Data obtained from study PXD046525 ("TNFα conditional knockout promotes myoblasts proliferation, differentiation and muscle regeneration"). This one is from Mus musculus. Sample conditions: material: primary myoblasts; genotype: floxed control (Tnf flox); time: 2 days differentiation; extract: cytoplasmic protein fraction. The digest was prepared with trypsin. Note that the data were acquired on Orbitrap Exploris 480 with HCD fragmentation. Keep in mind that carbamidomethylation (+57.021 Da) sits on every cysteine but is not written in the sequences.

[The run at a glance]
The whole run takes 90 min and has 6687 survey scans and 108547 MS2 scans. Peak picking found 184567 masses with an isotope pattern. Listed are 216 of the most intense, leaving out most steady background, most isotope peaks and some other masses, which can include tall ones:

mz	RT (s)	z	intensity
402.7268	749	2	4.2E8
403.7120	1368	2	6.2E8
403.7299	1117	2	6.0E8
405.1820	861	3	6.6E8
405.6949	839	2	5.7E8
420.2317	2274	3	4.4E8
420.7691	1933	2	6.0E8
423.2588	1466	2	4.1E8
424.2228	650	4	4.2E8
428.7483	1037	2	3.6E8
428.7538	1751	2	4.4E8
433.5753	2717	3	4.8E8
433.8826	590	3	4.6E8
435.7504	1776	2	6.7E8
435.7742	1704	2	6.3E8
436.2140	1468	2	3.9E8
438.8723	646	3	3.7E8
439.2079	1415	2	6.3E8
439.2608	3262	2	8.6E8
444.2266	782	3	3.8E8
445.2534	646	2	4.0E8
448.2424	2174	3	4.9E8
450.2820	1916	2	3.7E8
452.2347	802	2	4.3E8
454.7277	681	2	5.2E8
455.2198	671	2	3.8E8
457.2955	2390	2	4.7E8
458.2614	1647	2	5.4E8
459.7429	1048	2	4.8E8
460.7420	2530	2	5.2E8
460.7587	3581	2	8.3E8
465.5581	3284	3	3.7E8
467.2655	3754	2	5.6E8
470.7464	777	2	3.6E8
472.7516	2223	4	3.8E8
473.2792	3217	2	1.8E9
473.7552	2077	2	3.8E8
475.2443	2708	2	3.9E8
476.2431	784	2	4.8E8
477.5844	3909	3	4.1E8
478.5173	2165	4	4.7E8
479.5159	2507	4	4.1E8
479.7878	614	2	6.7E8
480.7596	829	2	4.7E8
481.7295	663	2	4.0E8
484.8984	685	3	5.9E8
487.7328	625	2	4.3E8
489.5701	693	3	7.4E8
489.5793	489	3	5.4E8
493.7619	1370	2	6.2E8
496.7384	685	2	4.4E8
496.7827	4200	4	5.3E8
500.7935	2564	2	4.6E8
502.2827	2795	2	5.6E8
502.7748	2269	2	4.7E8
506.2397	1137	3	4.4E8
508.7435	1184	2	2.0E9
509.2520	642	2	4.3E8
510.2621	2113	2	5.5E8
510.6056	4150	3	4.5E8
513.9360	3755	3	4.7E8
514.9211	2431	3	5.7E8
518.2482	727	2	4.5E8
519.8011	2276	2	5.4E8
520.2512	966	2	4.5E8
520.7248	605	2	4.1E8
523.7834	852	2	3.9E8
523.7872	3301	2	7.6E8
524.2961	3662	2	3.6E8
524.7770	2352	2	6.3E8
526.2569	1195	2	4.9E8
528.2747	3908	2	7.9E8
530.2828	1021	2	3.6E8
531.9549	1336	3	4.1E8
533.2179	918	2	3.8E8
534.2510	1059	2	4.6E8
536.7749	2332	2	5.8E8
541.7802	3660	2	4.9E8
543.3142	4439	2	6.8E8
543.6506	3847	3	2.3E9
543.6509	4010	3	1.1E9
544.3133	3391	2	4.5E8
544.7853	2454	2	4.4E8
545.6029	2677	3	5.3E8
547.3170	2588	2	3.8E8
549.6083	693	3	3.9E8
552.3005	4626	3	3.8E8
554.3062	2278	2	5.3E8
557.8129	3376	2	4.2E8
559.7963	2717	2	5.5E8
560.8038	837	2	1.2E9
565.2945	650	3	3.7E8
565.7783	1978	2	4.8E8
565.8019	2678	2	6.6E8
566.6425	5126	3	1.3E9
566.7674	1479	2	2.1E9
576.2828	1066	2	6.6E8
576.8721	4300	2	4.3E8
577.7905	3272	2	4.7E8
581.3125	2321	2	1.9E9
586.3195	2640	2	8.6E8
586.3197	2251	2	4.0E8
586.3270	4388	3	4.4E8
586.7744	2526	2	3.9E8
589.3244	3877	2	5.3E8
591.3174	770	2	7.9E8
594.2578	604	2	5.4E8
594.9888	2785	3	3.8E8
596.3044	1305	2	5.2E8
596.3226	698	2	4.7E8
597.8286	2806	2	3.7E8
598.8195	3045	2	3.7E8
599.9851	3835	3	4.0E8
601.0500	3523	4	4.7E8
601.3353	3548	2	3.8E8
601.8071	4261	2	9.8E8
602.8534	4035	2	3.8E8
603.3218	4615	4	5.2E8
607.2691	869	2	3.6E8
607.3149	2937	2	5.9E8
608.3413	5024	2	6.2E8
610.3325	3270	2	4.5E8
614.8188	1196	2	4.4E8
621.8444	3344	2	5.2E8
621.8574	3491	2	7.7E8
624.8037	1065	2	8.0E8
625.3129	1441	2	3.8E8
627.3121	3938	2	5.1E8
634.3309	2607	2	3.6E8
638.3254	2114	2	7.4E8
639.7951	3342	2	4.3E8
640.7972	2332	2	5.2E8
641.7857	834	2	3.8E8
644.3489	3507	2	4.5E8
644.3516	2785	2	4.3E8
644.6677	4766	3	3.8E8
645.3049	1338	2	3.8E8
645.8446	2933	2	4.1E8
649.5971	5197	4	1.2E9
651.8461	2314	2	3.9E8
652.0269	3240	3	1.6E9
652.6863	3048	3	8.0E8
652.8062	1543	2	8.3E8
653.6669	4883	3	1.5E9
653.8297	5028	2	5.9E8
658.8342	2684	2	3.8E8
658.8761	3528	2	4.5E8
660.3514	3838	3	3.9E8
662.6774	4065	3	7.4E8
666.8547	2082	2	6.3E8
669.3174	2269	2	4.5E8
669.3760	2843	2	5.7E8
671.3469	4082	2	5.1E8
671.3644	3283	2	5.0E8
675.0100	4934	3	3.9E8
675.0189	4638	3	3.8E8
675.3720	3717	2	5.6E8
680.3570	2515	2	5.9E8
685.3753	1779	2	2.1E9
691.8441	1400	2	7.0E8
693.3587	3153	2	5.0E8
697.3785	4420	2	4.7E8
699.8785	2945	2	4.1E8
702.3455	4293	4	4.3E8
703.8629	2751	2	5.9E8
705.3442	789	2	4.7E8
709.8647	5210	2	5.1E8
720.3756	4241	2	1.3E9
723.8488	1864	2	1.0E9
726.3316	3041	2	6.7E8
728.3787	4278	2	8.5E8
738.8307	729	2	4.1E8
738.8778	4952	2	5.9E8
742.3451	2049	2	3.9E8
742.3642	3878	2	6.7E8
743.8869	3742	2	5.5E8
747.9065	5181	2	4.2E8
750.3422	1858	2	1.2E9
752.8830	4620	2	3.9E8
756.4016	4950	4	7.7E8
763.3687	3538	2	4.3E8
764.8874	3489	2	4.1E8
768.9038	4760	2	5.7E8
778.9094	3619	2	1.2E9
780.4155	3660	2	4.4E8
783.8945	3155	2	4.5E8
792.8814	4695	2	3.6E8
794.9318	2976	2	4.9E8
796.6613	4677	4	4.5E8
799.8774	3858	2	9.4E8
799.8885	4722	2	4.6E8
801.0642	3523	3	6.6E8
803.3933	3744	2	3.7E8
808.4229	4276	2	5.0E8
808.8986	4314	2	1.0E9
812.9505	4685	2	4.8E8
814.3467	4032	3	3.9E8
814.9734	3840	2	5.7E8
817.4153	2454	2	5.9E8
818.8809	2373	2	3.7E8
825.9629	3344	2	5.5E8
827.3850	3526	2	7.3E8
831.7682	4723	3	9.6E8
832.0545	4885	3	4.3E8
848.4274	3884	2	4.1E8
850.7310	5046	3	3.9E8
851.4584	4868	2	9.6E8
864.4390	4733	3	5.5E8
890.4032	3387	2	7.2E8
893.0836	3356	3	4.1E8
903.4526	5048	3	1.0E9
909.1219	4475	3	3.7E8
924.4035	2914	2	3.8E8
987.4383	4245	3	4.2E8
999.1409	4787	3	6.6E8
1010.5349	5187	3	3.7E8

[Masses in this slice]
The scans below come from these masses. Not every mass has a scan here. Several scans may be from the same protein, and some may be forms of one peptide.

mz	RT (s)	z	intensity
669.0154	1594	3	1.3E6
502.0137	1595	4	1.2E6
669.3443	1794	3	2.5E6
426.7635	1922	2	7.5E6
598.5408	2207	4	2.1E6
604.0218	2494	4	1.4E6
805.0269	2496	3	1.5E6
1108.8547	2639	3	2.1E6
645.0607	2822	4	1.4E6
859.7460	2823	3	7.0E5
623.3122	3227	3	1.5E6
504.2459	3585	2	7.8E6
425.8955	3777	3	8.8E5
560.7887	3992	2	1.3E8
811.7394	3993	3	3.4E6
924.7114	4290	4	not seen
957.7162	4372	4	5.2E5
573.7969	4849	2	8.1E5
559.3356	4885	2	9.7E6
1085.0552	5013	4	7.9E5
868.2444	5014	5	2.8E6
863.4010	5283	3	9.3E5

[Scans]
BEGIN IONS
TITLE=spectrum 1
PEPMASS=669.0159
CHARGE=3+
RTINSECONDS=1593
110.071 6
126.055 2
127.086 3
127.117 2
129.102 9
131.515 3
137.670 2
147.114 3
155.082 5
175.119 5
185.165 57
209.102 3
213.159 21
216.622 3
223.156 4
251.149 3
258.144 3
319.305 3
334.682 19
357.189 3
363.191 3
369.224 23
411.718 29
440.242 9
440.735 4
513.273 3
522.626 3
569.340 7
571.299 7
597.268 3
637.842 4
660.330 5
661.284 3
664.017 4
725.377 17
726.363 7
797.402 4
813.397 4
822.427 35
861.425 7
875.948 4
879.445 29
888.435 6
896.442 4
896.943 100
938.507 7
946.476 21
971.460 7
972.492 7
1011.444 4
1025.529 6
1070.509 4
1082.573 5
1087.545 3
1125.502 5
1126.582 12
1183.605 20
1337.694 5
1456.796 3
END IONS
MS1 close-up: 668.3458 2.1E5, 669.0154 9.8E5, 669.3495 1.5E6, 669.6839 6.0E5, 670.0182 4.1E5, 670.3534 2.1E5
Interpreted peaks: 175.119 -> y1, 369.224 -> y3, 571.299 -> y5, 334.682 -> y6^2+, 725.377 -> y7, 363.191 -> y7^2+, 822.427 -> y8, 411.718 -> y8^2+, 879.445 -> y9, 861.425 -> y17^2+, 896.943 -> y18^2+, 946.476 -> y19^2+, 213.159 -> b2, 569.340 -> b5, 938.507 -> b9, 1025.529 -> b10, 513.273 -> b10^2+, 1126.582 -> b11, 1183.605 -> b12, 888.435 -> y18-NH3^2+, 185.165 -> a2, 127.086 -> int(PG-CO), 155.082 -> int(PG), 357.189 -> int(AER)
Best match: IVAERPGTNSTGPGPMAPPR
Reliability: 0.99
Next best: -

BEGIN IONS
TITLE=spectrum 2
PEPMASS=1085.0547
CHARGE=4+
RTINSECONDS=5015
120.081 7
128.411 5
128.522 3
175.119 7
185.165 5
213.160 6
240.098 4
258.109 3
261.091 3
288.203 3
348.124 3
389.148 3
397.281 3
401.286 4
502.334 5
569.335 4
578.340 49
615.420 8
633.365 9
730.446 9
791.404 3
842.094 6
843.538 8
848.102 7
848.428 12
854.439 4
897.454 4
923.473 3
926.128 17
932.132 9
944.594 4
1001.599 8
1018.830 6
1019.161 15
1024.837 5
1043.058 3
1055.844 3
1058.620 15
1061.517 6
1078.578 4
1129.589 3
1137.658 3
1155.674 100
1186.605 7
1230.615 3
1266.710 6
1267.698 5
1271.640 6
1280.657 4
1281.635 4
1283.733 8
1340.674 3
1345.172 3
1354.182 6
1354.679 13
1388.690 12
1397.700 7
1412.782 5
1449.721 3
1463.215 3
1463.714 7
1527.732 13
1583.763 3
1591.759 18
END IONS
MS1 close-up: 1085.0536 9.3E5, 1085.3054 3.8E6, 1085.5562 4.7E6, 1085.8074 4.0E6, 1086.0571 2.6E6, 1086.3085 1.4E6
Interpreted peaks: 175.119 -> y1, 288.203 -> y2, 401.286 -> y3, 502.334 -> y4, 615.420 -> y5, 730.446 -> y6, 843.538 -> y7, 1001.599 -> y9, 1058.620 -> y10, 1155.674 -> y11, 578.340 -> y11^2+, 1283.733 -> y12, 1412.782 -> y13, 213.160 -> b2, 397.281 -> b4, 1043.058 -> b17^2+, 1078.578 -> b18^2+, 1186.605 -> b20^2+, 791.404 -> b20^3+, 1280.657 -> b22^2+, 1354.182 -> b23^2+, 1397.700 -> b24^2+, 932.132 -> b24^3+, 1463.215 -> b25^2+, 1527.732 -> b26^2+, 1018.830 -> b26^3+, 1591.759 -> b27^2+, 1061.517 -> b27^3+, 1137.658 -> y11-H2O, 569.335 -> y11-H2O^2+, 1266.710 -> y12-NH3, 633.365 -> y12-H2O^2+, 1271.640 -> b22-H2O^2+, 1345.172 -> b23-H2O^2+, 1388.690 -> b24-H2O^2+, 185.165 -> a2, 240.098 -> int(EQ-H2O), 258.109 -> int(EQ), 261.091 -> int(ME), 348.124 -> int(SME), 389.148 -> int(MEQ), 120.081 -> imm F, 1019.161 -> b26^3+ M+1, 1354.679 -> b23^2+ M+1, 1463.714 -> b25^2+ M+1
Best match: VLLALFCHEPCRPLHQLATDSTFSMEQPGGTLDLTLIR
Reliability: 0.99
Next best: -

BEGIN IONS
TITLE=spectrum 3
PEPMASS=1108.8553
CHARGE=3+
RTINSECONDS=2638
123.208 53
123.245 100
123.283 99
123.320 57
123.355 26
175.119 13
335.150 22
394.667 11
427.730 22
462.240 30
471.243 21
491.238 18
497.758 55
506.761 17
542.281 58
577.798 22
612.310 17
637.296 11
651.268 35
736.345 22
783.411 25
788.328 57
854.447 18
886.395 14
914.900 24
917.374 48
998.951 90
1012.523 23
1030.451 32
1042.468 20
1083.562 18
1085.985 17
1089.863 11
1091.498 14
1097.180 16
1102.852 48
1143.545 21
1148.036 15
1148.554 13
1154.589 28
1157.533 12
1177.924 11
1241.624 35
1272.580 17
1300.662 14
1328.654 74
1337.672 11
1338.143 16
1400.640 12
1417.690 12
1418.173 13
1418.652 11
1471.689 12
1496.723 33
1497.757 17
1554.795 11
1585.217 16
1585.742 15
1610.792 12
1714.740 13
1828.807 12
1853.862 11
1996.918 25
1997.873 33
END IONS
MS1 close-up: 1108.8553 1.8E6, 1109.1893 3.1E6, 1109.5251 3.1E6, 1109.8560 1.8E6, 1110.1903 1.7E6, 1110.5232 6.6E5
Interpreted peaks: 175.119 -> y1, 335.150 -> y2, 491.238 -> y4, 651.268 -> y5, 788.328 -> y6, 394.667 -> y6^2+, 917.374 -> y7, 1030.451 -> y8, 1143.545 -> y9, 1272.580 -> y10, 1400.640 -> y11, 1471.689 -> y12, 736.345 -> y12^2+, 1714.740 -> y15, 886.395 -> y16^2+, 1828.807 -> y17, 914.900 -> y17^2+, 1996.918 -> y19, 998.951 -> y19^2+, 1042.468 -> y20^2+, 1085.985 -> y21^2+, 783.411 -> b9, 854.447 -> b10, 427.730 -> b10^2+, 471.243 -> b11^2+, 1012.523 -> b12, 506.761 -> b12^2+, 1083.562 -> b13, 542.281 -> b13^2+, 1154.589 -> b14, 577.798 -> b14^2+, 1241.624 -> b15, 1328.654 -> b16, 1610.792 -> b20, 1853.862 -> b23, 1091.498 -> b26^2+, 1148.036 -> b27^2+, 462.240 -> b11-H2O^2+, 497.758 -> b12-H2O^2+, 612.310 -> b15-H2O^2+, 1300.662 -> a16, 1102.852 -> prec-H2O^3+
Best match: RPAASSAAAASAAASSPAGGGGEAQELLEHCGVCR
Reliability: 0.99
Next best: -

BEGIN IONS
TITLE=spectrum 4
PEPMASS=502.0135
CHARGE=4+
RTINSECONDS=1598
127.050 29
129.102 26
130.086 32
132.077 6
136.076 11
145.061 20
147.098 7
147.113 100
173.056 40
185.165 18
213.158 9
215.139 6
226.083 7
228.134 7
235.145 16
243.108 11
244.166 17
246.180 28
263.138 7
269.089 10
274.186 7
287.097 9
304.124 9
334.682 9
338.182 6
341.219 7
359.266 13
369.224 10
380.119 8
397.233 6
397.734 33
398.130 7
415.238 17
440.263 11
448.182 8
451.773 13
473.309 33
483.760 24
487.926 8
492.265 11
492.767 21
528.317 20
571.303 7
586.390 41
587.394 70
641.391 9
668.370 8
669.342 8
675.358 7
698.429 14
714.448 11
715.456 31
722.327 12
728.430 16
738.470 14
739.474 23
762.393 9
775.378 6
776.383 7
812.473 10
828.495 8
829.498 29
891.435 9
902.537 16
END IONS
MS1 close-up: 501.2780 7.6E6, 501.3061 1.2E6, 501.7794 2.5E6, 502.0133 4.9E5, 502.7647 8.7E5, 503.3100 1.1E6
Same neutral mass as scan 1, at another charge and at about the same time. Shared peaks include that scan's b2, y3, y5 and y6^2+.
Interpreted peaks: 369.224 -> y3, 440.263 -> y4, 571.303 -> y5, 334.682 -> y6^2+, 213.158 -> b2, 669.342 -> b14^2+, 185.165 -> a2
Best match: IVAERPGTNSTGPGPMAPPR
Reliability: 0.90
Next best: -
Looks chimeric with: GDNQLNLVK (2+), giving 147.113 -> y1, 173.056 -> b2, 246.180 -> y2, 287.097 -> b3, 359.266 -> y3, 473.309 -> y4, 586.390 -> y5, 714.448 -> y6, 828.495 -> y7

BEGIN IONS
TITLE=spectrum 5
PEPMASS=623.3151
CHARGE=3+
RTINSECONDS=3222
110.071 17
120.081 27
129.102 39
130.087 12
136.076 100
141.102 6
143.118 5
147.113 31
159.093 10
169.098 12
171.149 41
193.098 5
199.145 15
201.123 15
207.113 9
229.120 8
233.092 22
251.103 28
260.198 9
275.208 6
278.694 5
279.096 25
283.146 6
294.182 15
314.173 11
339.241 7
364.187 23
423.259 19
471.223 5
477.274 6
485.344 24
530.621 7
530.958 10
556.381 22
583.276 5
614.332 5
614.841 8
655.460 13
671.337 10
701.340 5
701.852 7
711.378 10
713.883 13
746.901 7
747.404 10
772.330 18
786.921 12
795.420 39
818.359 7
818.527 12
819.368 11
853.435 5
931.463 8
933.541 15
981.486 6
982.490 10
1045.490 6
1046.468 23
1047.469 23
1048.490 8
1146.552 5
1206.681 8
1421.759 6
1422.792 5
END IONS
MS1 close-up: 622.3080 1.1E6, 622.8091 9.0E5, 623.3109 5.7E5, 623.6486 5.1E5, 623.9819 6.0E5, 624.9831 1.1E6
Interpreted peaks: 147.113 -> y1, 275.208 -> y2, 485.344 -> y4, 556.381 -> y5, 278.694 -> y5^2+, 655.460 -> y6, 818.527 -> y7, 933.541 -> y8, 1421.759 -> y12, 711.378 -> y12^2+, 746.901 -> y13^2+, 795.420 -> y14^2+, 279.096 -> b2, 129.102 -> y1-H2O, 130.087 -> y1-NH3, 251.103 -> a2, 141.102 -> int(PA-CO), 169.098 -> int(PA), 339.241 -> int(PLK), 471.223 -> int(PATNS), 136.076 -> imm Y, 159.093 -> imm W, 747.404 -> y13^2+ M+1
Best match: YDPATNSWDYVAPLKK
Reliability: 0.99
Next best: -

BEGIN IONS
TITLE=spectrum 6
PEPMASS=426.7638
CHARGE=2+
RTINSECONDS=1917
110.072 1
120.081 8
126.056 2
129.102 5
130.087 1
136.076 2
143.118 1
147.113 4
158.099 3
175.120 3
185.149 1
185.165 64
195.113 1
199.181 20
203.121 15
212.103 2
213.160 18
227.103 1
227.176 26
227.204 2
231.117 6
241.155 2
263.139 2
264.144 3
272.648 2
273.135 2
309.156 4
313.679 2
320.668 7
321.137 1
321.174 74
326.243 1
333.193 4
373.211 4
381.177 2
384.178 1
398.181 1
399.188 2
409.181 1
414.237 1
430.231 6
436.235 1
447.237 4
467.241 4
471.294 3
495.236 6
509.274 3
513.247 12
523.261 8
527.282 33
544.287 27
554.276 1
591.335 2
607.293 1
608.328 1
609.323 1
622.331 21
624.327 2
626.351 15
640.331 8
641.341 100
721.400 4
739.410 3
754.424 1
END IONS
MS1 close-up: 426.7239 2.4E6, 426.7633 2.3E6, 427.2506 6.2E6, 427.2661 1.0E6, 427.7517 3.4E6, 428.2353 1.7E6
Interpreted peaks: 147.113 -> y1, 373.211 -> y3, 430.231 -> y4, 527.282 -> y5, 264.144 -> y5^2+, 626.351 -> y6, 313.679 -> y6^2+, 227.176 -> b2, 326.243 -> b3, 129.102 -> y1-H2O, 130.087 -> y1-NH3, 509.274 -> y5-H2O, 609.323 -> y6-NH3, 199.181 -> a2, 381.177 -> int(PGPE)
Best match: LLVPGPEK
Reliability: 0.98
Next best: -

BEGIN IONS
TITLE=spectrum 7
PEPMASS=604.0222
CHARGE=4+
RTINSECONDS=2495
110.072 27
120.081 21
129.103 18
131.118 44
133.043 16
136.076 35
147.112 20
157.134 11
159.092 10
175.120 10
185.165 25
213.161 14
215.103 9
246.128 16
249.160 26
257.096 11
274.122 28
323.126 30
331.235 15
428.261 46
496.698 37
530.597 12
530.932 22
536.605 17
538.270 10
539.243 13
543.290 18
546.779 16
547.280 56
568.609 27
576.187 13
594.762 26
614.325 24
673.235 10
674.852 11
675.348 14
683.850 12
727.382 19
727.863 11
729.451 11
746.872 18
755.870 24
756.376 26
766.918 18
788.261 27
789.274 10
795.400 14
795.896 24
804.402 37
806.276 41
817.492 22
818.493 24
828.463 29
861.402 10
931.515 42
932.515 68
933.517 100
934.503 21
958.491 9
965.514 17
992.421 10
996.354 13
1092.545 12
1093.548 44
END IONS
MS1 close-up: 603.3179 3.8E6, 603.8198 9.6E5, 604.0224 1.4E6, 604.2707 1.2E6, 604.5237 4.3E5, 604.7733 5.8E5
Interpreted peaks: 175.120 -> y1, 428.261 -> y4, 543.290 -> y5, 614.325 -> y6, 828.463 -> y8, 965.514 -> y9, 683.850 -> y12^2+, 755.870 -> y14^2+, 804.402 -> y15^2+, 536.605 -> y15^3+, 806.276 -> b6, 674.852 -> y12-H2O^2+, 746.872 -> y14-H2O^2+, 795.400 -> y15-H2O^2+, 795.896 -> y15-NH3^2+, 673.235 -> b5-H2O, 788.261 -> b6-H2O, 576.187 -> int(HCYD), 110.072 -> imm H, 133.043 -> imm C(cam), 136.076 -> imm Y, 159.092 -> imm W, 675.348 -> y12-H2O^2+ M+1, 756.376 -> y14^2+ M+1
Best match: ETHCYDPGSNTWHTLADGPVR
Reliability: 0.90
Next best: -

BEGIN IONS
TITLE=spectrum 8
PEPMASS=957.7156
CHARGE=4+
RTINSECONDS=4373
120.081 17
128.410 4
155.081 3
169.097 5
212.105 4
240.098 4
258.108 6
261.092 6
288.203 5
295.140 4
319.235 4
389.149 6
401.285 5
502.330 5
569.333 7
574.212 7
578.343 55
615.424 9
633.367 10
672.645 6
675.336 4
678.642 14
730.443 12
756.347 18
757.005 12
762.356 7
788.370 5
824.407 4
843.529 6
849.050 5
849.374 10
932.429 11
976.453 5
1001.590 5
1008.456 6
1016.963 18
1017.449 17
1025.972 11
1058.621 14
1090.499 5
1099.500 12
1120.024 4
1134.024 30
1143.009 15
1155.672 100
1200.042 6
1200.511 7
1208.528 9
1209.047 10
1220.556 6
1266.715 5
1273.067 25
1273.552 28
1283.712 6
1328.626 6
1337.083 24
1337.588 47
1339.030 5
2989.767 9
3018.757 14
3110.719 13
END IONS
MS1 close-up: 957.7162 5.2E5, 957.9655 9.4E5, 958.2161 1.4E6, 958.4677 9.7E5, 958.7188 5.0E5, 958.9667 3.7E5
Relative to scan 2, the neutral mass is about 509.36 Da lighter. The peaks in common include scan 2's y5, y6, y7, y9, y10, y11, y11^2+ and y12. Moved by the same mass, divided by the ion's charge: that scan's b17^2+ to 788.370 (b12^2+ here), b22^2+ to 1025.972 (b17^2+ here), b23^2+ to 1099.500 (b18^2+ here), b24^2+ to 1143.009 (b19^2+ here), b24^3+ to 762.356 (b19^3+ here).
Interpreted peaks: 288.203 -> y2, 401.285 -> y3, 502.330 -> y4, 615.424 -> y5, 730.443 -> y6, 843.529 -> y7, 1001.590 -> y9, 1058.621 -> y10, 1155.672 -> y11, 578.343 -> y11^2+, 1283.712 -> y12, 574.212 -> b4, 788.370 -> b12^2+, 1025.972 -> b17^2+, 1099.500 -> b18^2+, 1143.009 -> b19^2+, 762.356 -> b19^3+, 1208.528 -> b20^2+, 1273.067 -> b21^2+, 849.050 -> b21^3+, 1337.083 -> b22^2+, 569.333 -> y11-H2O^2+, 1266.715 -> y12-NH3, 633.367 -> y12-H2O^2+, 1016.963 -> b17-H2O^2+, 1017.449 -> b17-NH3^2+, 1090.499 -> b18-H2O^2+, 1134.024 -> b19-H2O^2+, 1200.042 -> b20-NH3^2+, 155.081 -> int(PG), 212.105 -> int(PGG), 240.098 -> int(EQ-H2O), 258.108 -> int(EQ), 261.092 -> int(ME), 389.149 -> int(MEQ), 120.081 -> imm F, 1337.588 -> b22^2+ M+1
Best match: FCHEPCRPLHQLATDSTFSMEQPGGTLDLTLIR
Reliability: 0.99
Next best: -

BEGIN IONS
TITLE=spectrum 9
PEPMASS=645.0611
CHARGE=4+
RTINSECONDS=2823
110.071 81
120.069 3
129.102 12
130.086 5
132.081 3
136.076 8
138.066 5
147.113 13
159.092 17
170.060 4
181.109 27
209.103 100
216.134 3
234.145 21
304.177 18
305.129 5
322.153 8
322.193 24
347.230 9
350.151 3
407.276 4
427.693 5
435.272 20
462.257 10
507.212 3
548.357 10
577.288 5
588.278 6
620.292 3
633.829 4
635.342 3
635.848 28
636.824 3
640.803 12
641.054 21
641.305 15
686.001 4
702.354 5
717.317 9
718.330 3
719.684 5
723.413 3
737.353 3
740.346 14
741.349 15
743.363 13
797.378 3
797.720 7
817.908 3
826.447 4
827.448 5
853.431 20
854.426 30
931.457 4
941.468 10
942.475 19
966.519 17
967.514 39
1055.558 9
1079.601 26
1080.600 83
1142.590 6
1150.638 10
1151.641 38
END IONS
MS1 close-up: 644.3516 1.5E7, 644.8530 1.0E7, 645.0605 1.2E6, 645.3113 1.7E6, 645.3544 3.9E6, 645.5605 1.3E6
Interpreted peaks: 588.278 -> y4, 717.317 -> y5, 427.693 -> y6^2+, 633.829 -> y10^2+, 702.354 -> y11^2+, 931.457 -> y15^2+, 686.001 -> y17^3+, 719.684 -> y18^3+, 743.363 -> y19^3+, 797.720 -> y20^3+, 350.151 -> b2, 322.153 -> a2, 640.803 -> prec-NH3^4+, 110.071 -> imm H, 136.076 -> imm Y, 159.092 -> imm W, 641.054 -> prec-NH3^4+ M+1, 641.305 -> prec-NH3^4+ M+2
Best match: WYATGHDITEHSVLIHEYYSR
Reliability: 0.95
Next best: -

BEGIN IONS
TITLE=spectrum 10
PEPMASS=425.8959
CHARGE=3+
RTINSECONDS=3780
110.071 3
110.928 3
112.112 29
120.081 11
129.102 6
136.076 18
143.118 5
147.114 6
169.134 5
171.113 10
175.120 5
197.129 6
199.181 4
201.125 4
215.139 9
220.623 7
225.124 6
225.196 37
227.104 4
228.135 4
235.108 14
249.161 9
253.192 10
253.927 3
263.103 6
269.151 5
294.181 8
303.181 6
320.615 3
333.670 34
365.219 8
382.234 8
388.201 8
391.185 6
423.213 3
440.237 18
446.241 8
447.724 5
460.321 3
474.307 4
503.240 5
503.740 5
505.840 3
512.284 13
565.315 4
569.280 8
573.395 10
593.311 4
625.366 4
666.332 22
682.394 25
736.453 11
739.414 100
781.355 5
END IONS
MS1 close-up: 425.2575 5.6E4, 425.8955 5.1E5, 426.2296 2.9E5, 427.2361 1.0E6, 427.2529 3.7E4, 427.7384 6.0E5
Interpreted peaks: -
Best match: unknown

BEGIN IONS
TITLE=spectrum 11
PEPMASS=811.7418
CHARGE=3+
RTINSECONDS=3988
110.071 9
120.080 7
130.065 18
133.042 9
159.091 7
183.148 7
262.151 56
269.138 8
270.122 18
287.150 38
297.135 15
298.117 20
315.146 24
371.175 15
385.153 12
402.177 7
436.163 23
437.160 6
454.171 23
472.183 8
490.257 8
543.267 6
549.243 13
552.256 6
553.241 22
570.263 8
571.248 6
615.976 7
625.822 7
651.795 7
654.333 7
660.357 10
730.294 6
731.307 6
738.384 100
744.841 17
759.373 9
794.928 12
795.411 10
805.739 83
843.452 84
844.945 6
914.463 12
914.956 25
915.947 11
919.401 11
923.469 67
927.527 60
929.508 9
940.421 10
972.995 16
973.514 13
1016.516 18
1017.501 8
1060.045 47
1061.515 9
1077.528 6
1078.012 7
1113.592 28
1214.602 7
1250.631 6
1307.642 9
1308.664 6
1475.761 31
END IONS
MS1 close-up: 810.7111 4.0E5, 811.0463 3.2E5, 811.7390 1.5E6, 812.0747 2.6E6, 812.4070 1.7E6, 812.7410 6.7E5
Interpreted peaks: 262.151 -> y2, 490.257 -> y4, 927.527 -> y9, 1113.592 -> y11, 625.822 -> y12^2+, 654.333 -> y13^2+, 1475.761 -> y15, 738.384 -> y15^2+, 794.928 -> y16^2+, 843.452 -> y17^2+, 923.469 -> y18^2+, 972.995 -> y19^2+, 1016.516 -> y20^2+, 1060.045 -> y21^2+, 315.146 -> b2, 402.177 -> b3, 914.463 -> y18-H2O^2+, 914.956 -> y18-NH3^2+, 297.135 -> b2-H2O, 298.117 -> b2-NH3, 385.153 -> b3-NH3, 472.183 -> b4-NH3, 570.263 -> b5-H2O, 571.248 -> b5-NH3, 730.294 -> b6-H2O, 744.841 -> b14-H2O^2+, 1077.528 -> b21-H2O^2+, 1078.012 -> b21-NH3^2+, 287.150 -> a2, 805.739 -> prec-H2O^3+, 371.175 -> int(CPL), 549.243 -> int(PAGHGE), 110.071 -> imm H, 133.042 -> imm C(cam), 159.091 -> imm W
Best match: QWSSVCPLPAGHGEPGIAVLDSR
Reliability: 0.99
Next best: -

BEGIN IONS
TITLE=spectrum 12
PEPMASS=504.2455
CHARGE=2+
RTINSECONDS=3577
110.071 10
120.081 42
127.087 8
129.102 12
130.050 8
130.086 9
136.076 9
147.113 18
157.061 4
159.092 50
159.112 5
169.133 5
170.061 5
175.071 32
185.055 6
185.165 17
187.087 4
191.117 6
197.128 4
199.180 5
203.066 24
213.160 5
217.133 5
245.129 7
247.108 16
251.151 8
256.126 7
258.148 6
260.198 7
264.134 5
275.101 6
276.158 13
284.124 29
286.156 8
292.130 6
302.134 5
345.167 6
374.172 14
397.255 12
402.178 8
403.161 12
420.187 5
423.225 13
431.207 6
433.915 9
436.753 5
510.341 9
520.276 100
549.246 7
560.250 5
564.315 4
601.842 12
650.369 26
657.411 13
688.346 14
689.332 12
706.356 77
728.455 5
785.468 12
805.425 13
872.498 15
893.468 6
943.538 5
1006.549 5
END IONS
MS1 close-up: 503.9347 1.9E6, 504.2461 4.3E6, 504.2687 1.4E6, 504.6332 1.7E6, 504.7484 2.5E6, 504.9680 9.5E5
Interpreted peaks: 147.113 -> y1, 276.158 -> y2, 423.225 -> y3, 520.276 -> y4, 706.356 -> y5, 805.425 -> y6, 203.066 -> b2, 302.134 -> b3, 129.102 -> y1-H2O, 130.086 -> y1-NH3, 258.148 -> y2-H2O, 688.346 -> y5-H2O, 689.332 -> y5-NH3, 345.167 -> y5-NH3^2+, 185.055 -> b2-H2O, 284.124 -> b3-H2O, 175.071 -> a2, 217.133 -> int(PF-CO), 245.129 -> int(PF), 286.156 -> int(VW), 374.172 -> int(PFE), 431.207 -> int(WPF), 560.250 -> int(WPFE), 120.081 -> imm F, 159.092 -> imm W
Best match: DSVWPFEK
Reliability: 0.99
Next best: -

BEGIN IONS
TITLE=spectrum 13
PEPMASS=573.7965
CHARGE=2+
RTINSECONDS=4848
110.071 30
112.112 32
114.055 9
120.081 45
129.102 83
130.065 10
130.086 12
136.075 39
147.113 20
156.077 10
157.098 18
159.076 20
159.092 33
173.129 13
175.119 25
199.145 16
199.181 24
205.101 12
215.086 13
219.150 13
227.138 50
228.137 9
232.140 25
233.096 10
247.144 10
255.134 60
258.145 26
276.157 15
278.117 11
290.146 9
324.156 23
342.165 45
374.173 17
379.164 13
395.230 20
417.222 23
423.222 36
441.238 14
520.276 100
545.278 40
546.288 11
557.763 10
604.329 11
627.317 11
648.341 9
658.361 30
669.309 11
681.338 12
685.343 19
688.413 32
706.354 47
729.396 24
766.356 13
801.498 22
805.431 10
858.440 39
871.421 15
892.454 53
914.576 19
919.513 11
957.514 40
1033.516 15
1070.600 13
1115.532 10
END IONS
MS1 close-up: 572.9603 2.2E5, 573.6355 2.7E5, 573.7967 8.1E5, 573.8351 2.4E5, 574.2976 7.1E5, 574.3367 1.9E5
Relative to scan 12, this peptide measures about 139.10 Da heavier. Recurring here: scan 12's y1, y2, y3, y4, y5 and y6. Shifted by that mass: that scan's b2 to 342.165 (b3 here), b3 to 441.238 (b4 here).
Interpreted peaks: 147.113 -> y1, 276.157 -> y2, 423.222 -> y3, 520.276 -> y4, 706.354 -> y5, 805.431 -> y6, 892.454 -> y7, 255.134 -> b2, 342.165 -> b3, 441.238 -> b4, 627.317 -> b5, 871.421 -> b7, 129.102 -> y1-H2O, 130.086 -> y1-NH3, 258.145 -> y2-H2O, 324.156 -> b3-H2O, 112.112 -> a1, 227.138 -> a2, 374.173 -> int(PFE), 120.081 -> imm F, 159.092 -> imm W
Best match: (+26.02)-IDSVWPFEK
Reliability: 0.90
Next best: -

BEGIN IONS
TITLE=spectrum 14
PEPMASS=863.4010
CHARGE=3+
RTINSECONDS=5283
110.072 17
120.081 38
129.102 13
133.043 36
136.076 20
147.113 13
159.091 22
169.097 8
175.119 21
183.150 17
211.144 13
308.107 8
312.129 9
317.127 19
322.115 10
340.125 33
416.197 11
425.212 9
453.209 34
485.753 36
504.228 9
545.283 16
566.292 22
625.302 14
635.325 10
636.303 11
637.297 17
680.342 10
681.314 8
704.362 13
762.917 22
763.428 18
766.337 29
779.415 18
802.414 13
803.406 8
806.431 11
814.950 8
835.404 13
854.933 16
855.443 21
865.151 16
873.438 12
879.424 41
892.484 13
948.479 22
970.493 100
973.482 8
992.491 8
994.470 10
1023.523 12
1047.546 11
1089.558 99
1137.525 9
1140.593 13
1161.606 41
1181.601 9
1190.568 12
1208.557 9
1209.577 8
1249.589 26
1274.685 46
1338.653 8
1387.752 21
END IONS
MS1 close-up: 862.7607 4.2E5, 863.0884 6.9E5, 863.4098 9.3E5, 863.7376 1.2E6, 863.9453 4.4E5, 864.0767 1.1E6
Interpreted peaks: 175.119 -> y1, 637.297 -> y5, 766.337 -> y6, 879.424 -> y7, 992.491 -> y8, 1089.558 -> y9, 545.283 -> y9^2+, 1249.589 -> y10, 625.302 -> y10^2+, 308.107 -> b2, 635.325 -> b5, 1137.525 -> b11, 1208.557 -> b12, 504.228 -> b4-H2O, 1190.568 -> b12-H2O, 120.081 -> imm F, 133.043 -> imm C(cam)
Best match: FCTLLGGTTADAMCPILEFEADR
Reliability: 0.99
Next best: -

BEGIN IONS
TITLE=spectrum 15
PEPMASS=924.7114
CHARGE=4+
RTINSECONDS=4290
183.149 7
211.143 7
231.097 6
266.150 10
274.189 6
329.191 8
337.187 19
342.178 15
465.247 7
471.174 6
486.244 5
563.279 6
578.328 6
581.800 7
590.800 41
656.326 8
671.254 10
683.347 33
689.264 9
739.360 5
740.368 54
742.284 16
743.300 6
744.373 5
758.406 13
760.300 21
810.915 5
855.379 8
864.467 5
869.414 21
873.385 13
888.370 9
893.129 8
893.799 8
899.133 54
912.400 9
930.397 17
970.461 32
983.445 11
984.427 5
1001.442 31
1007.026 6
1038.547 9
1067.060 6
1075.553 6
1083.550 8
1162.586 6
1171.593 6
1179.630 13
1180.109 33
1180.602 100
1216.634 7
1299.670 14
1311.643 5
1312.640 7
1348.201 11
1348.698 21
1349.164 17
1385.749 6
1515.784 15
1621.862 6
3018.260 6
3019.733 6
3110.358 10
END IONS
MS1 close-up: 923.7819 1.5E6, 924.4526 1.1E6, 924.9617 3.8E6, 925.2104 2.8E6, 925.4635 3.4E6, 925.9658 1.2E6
Interpreted peaks: 329.191 -> y3, 683.347 -> y7, 342.178 -> y7^2+, 740.368 -> y8, 869.414 -> y9, 970.461 -> y10, 1083.550 -> y11, 1180.602 -> y12, 590.800 -> y12^2+, 1311.643 -> y13, 656.326 -> y13^2+, 810.915 -> y16^2+, 1038.547 -> y20^2+, 1067.060 -> y21^2+, 1180.109 -> y23^2+, 1299.670 -> y26^2+, 1348.201 -> y27^2+, 899.133 -> y27^3+, 689.264 -> b6, 760.300 -> b7, 873.385 -> b8, 930.397 -> b9, 1001.442 -> b10, 1162.586 -> y12-H2O, 581.800 -> y12-H2O^2+, 1171.593 -> y23-NH3^2+, 471.174 -> b4-H2O, 671.254 -> b6-H2O, 742.284 -> b7-H2O, 855.379 -> b8-H2O, 912.400 -> b9-H2O, 983.445 -> b10-H2O, 231.097 -> a2, 183.149 -> int(PL-CO), 211.143 -> int(PL), 266.150 -> int(APP), 337.187 -> int(APPA), 563.279 -> int(PPAAPE), 1312.640 -> y13 M+1, 1348.698 -> y27^2+ M+1
Best match: EEETEAAIGAPPAAPEGPETKPVLMPLTEGPGAEGPR
Reliability: 0.99
Next best: -

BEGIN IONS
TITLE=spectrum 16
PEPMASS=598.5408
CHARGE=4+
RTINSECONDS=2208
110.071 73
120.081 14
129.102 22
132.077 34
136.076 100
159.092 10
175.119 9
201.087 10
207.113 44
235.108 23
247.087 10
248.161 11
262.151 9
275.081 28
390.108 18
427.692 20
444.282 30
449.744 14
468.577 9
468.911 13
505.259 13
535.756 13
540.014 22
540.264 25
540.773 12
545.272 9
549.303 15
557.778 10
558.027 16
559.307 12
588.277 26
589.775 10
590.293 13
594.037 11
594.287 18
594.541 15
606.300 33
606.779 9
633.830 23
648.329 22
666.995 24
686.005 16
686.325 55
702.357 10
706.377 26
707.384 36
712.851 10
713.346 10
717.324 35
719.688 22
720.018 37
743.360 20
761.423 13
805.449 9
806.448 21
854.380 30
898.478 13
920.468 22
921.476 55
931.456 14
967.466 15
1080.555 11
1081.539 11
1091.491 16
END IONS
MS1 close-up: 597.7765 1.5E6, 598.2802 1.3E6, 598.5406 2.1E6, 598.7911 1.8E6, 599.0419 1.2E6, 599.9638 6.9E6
Relative to scan 9, the neutral mass is about 186.08 Da lighter. The peaks in common include that scan's y5, y6^2+, y10^2+, y11^2+, y15^2+, y17^3+, y18^3+ and y19^3+.
Interpreted peaks: 175.119 -> y1, 262.151 -> y2, 588.277 -> y4, 717.324 -> y5, 854.380 -> y6, 427.692 -> y6^2+, 967.466 -> y7, 1080.555 -> y8, 540.773 -> y8^2+, 633.830 -> y10^2+, 702.357 -> y11^2+, 468.577 -> y11^3+, 545.272 -> y13^3+, 931.456 -> y15^2+, 666.995 -> y16^3+, 686.005 -> y17^3+, 719.688 -> y18^3+, 540.014 -> y18^4+, 743.360 -> y19^3+, 557.778 -> y19^4+, 235.108 -> b2, 606.779 -> b11^2+, 712.851 -> b13^2+, 207.113 -> a2, 594.037 -> prec-H2O^4+, 594.287 -> prec-NH3^4+, 110.071 -> imm H, 136.076 -> imm Y, 468.911 -> y11^3+ M+1, 540.264 -> y18^4+ M+1, 558.027 -> y19^4+ M+1, 594.541 -> prec-NH3^4+ M+1, 713.346 -> b13^2+ M+1, 720.018 -> y18^3+ M+1
Best match: YATGHDITEHSVLIHEYYSR
Reliability: 0.99
Next best: -

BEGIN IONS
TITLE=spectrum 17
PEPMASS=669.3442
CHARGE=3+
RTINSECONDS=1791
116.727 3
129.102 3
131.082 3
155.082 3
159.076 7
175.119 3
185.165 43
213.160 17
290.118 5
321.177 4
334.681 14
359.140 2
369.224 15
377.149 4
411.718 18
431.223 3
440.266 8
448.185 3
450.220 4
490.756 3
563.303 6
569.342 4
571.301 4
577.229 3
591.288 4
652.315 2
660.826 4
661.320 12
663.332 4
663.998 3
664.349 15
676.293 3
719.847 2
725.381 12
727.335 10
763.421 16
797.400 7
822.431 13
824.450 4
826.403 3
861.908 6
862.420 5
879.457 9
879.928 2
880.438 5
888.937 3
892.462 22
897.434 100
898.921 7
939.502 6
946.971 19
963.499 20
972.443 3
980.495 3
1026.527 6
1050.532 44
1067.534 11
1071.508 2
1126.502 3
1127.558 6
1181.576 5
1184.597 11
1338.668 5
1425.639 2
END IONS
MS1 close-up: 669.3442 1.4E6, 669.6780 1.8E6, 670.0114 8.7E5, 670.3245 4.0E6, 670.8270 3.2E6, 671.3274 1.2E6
Relative to scan 1, the neutral mass is about 0.98 Da heavier. The peaks in common include scan 1's y1, y3, y5, y6^2+, y7, y8, y8^2+ and y9. Moved by the same mass, divided by the ion's charge: scan 1's b9 to 939.502, b10 to 1026.527, b11 to 1127.558, b12 to 1184.597, y17^2+ to 861.908.
Interpreted peaks: 175.119 -> y1, 369.224 -> y3, 440.266 -> y4, 571.301 -> y5, 334.681 -> y6^2+, 725.381 -> y7, 822.431 -> y8, 411.718 -> y8^2+, 879.457 -> y9, 980.495 -> y10, 490.756 -> y10^2+, 1067.534 -> y11, 797.400 -> y16^2+, 861.908 -> y17^2+, 897.434 -> y18^2+, 946.971 -> y19^2+, 213.160 -> b2, 569.342 -> b5, 824.450 -> b8, 939.502 -> b9, 1026.527 -> b10, 1127.558 -> b11, 1184.597 -> b12, 1338.668 -> b14, 862.420 -> y9-NH3, 888.937 -> y18-NH3^2+, 660.826 -> b14-H2O^2+, 661.320 -> b14-NH3^2+, 185.165 -> a2, 663.332 -> prec-H2O^3+, 131.082 -> int(GT-CO), 155.082 -> int(PG), 159.076 -> int(GT)
Best match: IVAERPGTN(+0.98)STGPGPMAPPR
Reliability: 0.90
Next best: -

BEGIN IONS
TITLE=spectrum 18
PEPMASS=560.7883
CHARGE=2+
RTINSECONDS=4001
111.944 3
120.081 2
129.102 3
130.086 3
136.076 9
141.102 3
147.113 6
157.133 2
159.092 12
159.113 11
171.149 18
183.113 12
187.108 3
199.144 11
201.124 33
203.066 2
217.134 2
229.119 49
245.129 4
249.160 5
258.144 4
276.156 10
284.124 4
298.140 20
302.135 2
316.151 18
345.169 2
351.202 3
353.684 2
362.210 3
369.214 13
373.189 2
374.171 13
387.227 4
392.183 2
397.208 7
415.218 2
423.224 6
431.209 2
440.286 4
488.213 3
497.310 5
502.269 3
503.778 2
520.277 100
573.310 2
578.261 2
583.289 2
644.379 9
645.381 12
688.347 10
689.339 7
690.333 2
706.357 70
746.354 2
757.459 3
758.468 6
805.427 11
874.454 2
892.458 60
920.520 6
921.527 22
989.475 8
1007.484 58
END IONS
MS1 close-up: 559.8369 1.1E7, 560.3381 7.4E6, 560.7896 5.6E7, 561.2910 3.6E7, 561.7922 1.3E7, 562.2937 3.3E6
Against scan 13, this peptide measures about 26.02 Da lighter. The peaks in common include that scan's y1, y2, y3, y4, y5, y6 and y7. Shifted by that mass: that scan's b2 to 229.119, b3 to 316.151, b4 to 415.218.
Interpreted peaks: 147.113 -> y1, 276.156 -> y2, 423.224 -> y3, 520.277 -> y4, 706.357 -> y5, 353.684 -> y5^2+, 805.427 -> y6, 892.458 -> y7, 1007.484 -> y8, 229.119 -> b2, 316.151 -> b3, 415.218 -> b4, 129.102 -> y1-H2O, 130.086 -> y1-NH3, 258.144 -> y2-H2O, 502.269 -> y4-H2O, 688.347 -> y5-H2O, 345.169 -> y5-NH3^2+, 874.454 -> y7-H2O, 989.475 -> y8-H2O, 298.140 -> b3-H2O, 397.208 -> b4-H2O, 583.289 -> b5-H2O, 201.124 -> a2, 387.227 -> a4, 159.113 -> int(SV-CO), 187.108 -> int(SV), 203.066 -> int(DS), 217.134 -> int(PF-CO), 245.129 -> int(PF), 284.124 -> int(DSV-H2O), 302.135 -> int(DSV), 373.189 -> int(SVW), 374.171 -> int(PFE), 431.209 -> int(WPF), 488.213 -> int(DSVW), 120.081 -> imm F, 159.092 -> imm W
Best match: IDSVWPFEK
Reliability: 0.99
Next best: -
Looks chimeric with: VVYIFGPPVK (2+), giving 199.144 -> b2, 362.210 -> b3, 440.286 -> y4, 497.310 -> y5, 644.379 -> y6, 757.459 -> y7, 920.520 -> y8

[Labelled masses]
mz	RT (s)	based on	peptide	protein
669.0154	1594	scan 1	IVAERPGTNSTGPGPMAPPR	Trim28
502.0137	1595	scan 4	IVAERPGTNSTGPGPMAPPR	Trim28
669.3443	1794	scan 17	IVAERPGTN(+0.98)STGPGPMAPPR	Trim28
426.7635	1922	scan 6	LLVPGPEK	Vat1
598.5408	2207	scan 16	YATGHDITEHSVLIHEYYSR	Eif3f
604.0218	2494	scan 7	ETHCYDPGSNTWHTLADGPVR	Klhl22
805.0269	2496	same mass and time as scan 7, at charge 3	ETHCYDPGSNTWHTLADGPVR	Klhl22
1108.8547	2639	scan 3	RPAASSAAAASAAASSPAGGGGEAQELLEHCGVCR	Trim28
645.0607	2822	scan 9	WYATGHDITEHSVLIHEYYSR	Eif3f
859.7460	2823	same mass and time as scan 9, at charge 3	WYATGHDITEHSVLIHEYYSR	Eif3f
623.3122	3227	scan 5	YDPATNSWDYVAPLKK	Klhl22
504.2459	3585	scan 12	DSVWPFEK	Vat1
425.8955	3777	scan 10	unknown	-
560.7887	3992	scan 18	IDSVWPFEK	Vat1
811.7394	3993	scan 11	QWSSVCPLPAGHGEPGIAVLDSR	Klhl22
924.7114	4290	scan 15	EEETEAAIGAPPAAPEGPETKPVLMPLTEGPGAEGPR	Trim28
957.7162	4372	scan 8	FCHEPCRPLHQLATDSTFSMEQPGGTLDLTLIR	Trim28
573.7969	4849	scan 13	(+26.02)-IDSVWPFEK	Vat1
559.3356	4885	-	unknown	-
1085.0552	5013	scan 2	VLLALFCHEPCRPLHQLATDSTFSMEQPGGTLDLTLIR	Trim28
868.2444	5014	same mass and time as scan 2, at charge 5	VLLALFCHEPCRPLHQLATDSTFSMEQPGGTLDLTLIR	Trim28
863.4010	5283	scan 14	FCTLLGGTTADAMCPILEFEADR	Atp6v0d1

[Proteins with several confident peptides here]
- Scans 1, 2, 3, 4, 8, 15 and 17: 5 peptides of Transcription intermediary factor 1-beta (Trim28, Q62318). These scans cover residues 36-70, 409-428, 555-591 and 707-744 of its 834 residues.
- Scans 5, 7 and 11: 3 peptides of Kelch-like protein 22 (Klhl22, Q99JN2). These scans cover residues 419-434, 462-482 and 523-545 of its 634 residues.
- Scans 6, 12, 13 and 18: 3 peptides of Synaptic vesicle membrane protein VAT-1 homolog (Vat1, Q62465). These scans cover residues 371-379 and 397-404 of its 406 residues.
- Scans 9 and 16: 2 peptides of Eukaryotic translation initiation factor 3 subunit F (Eif3f, Q9DCH4). These scans cover residues 176-196 of its 361 residues.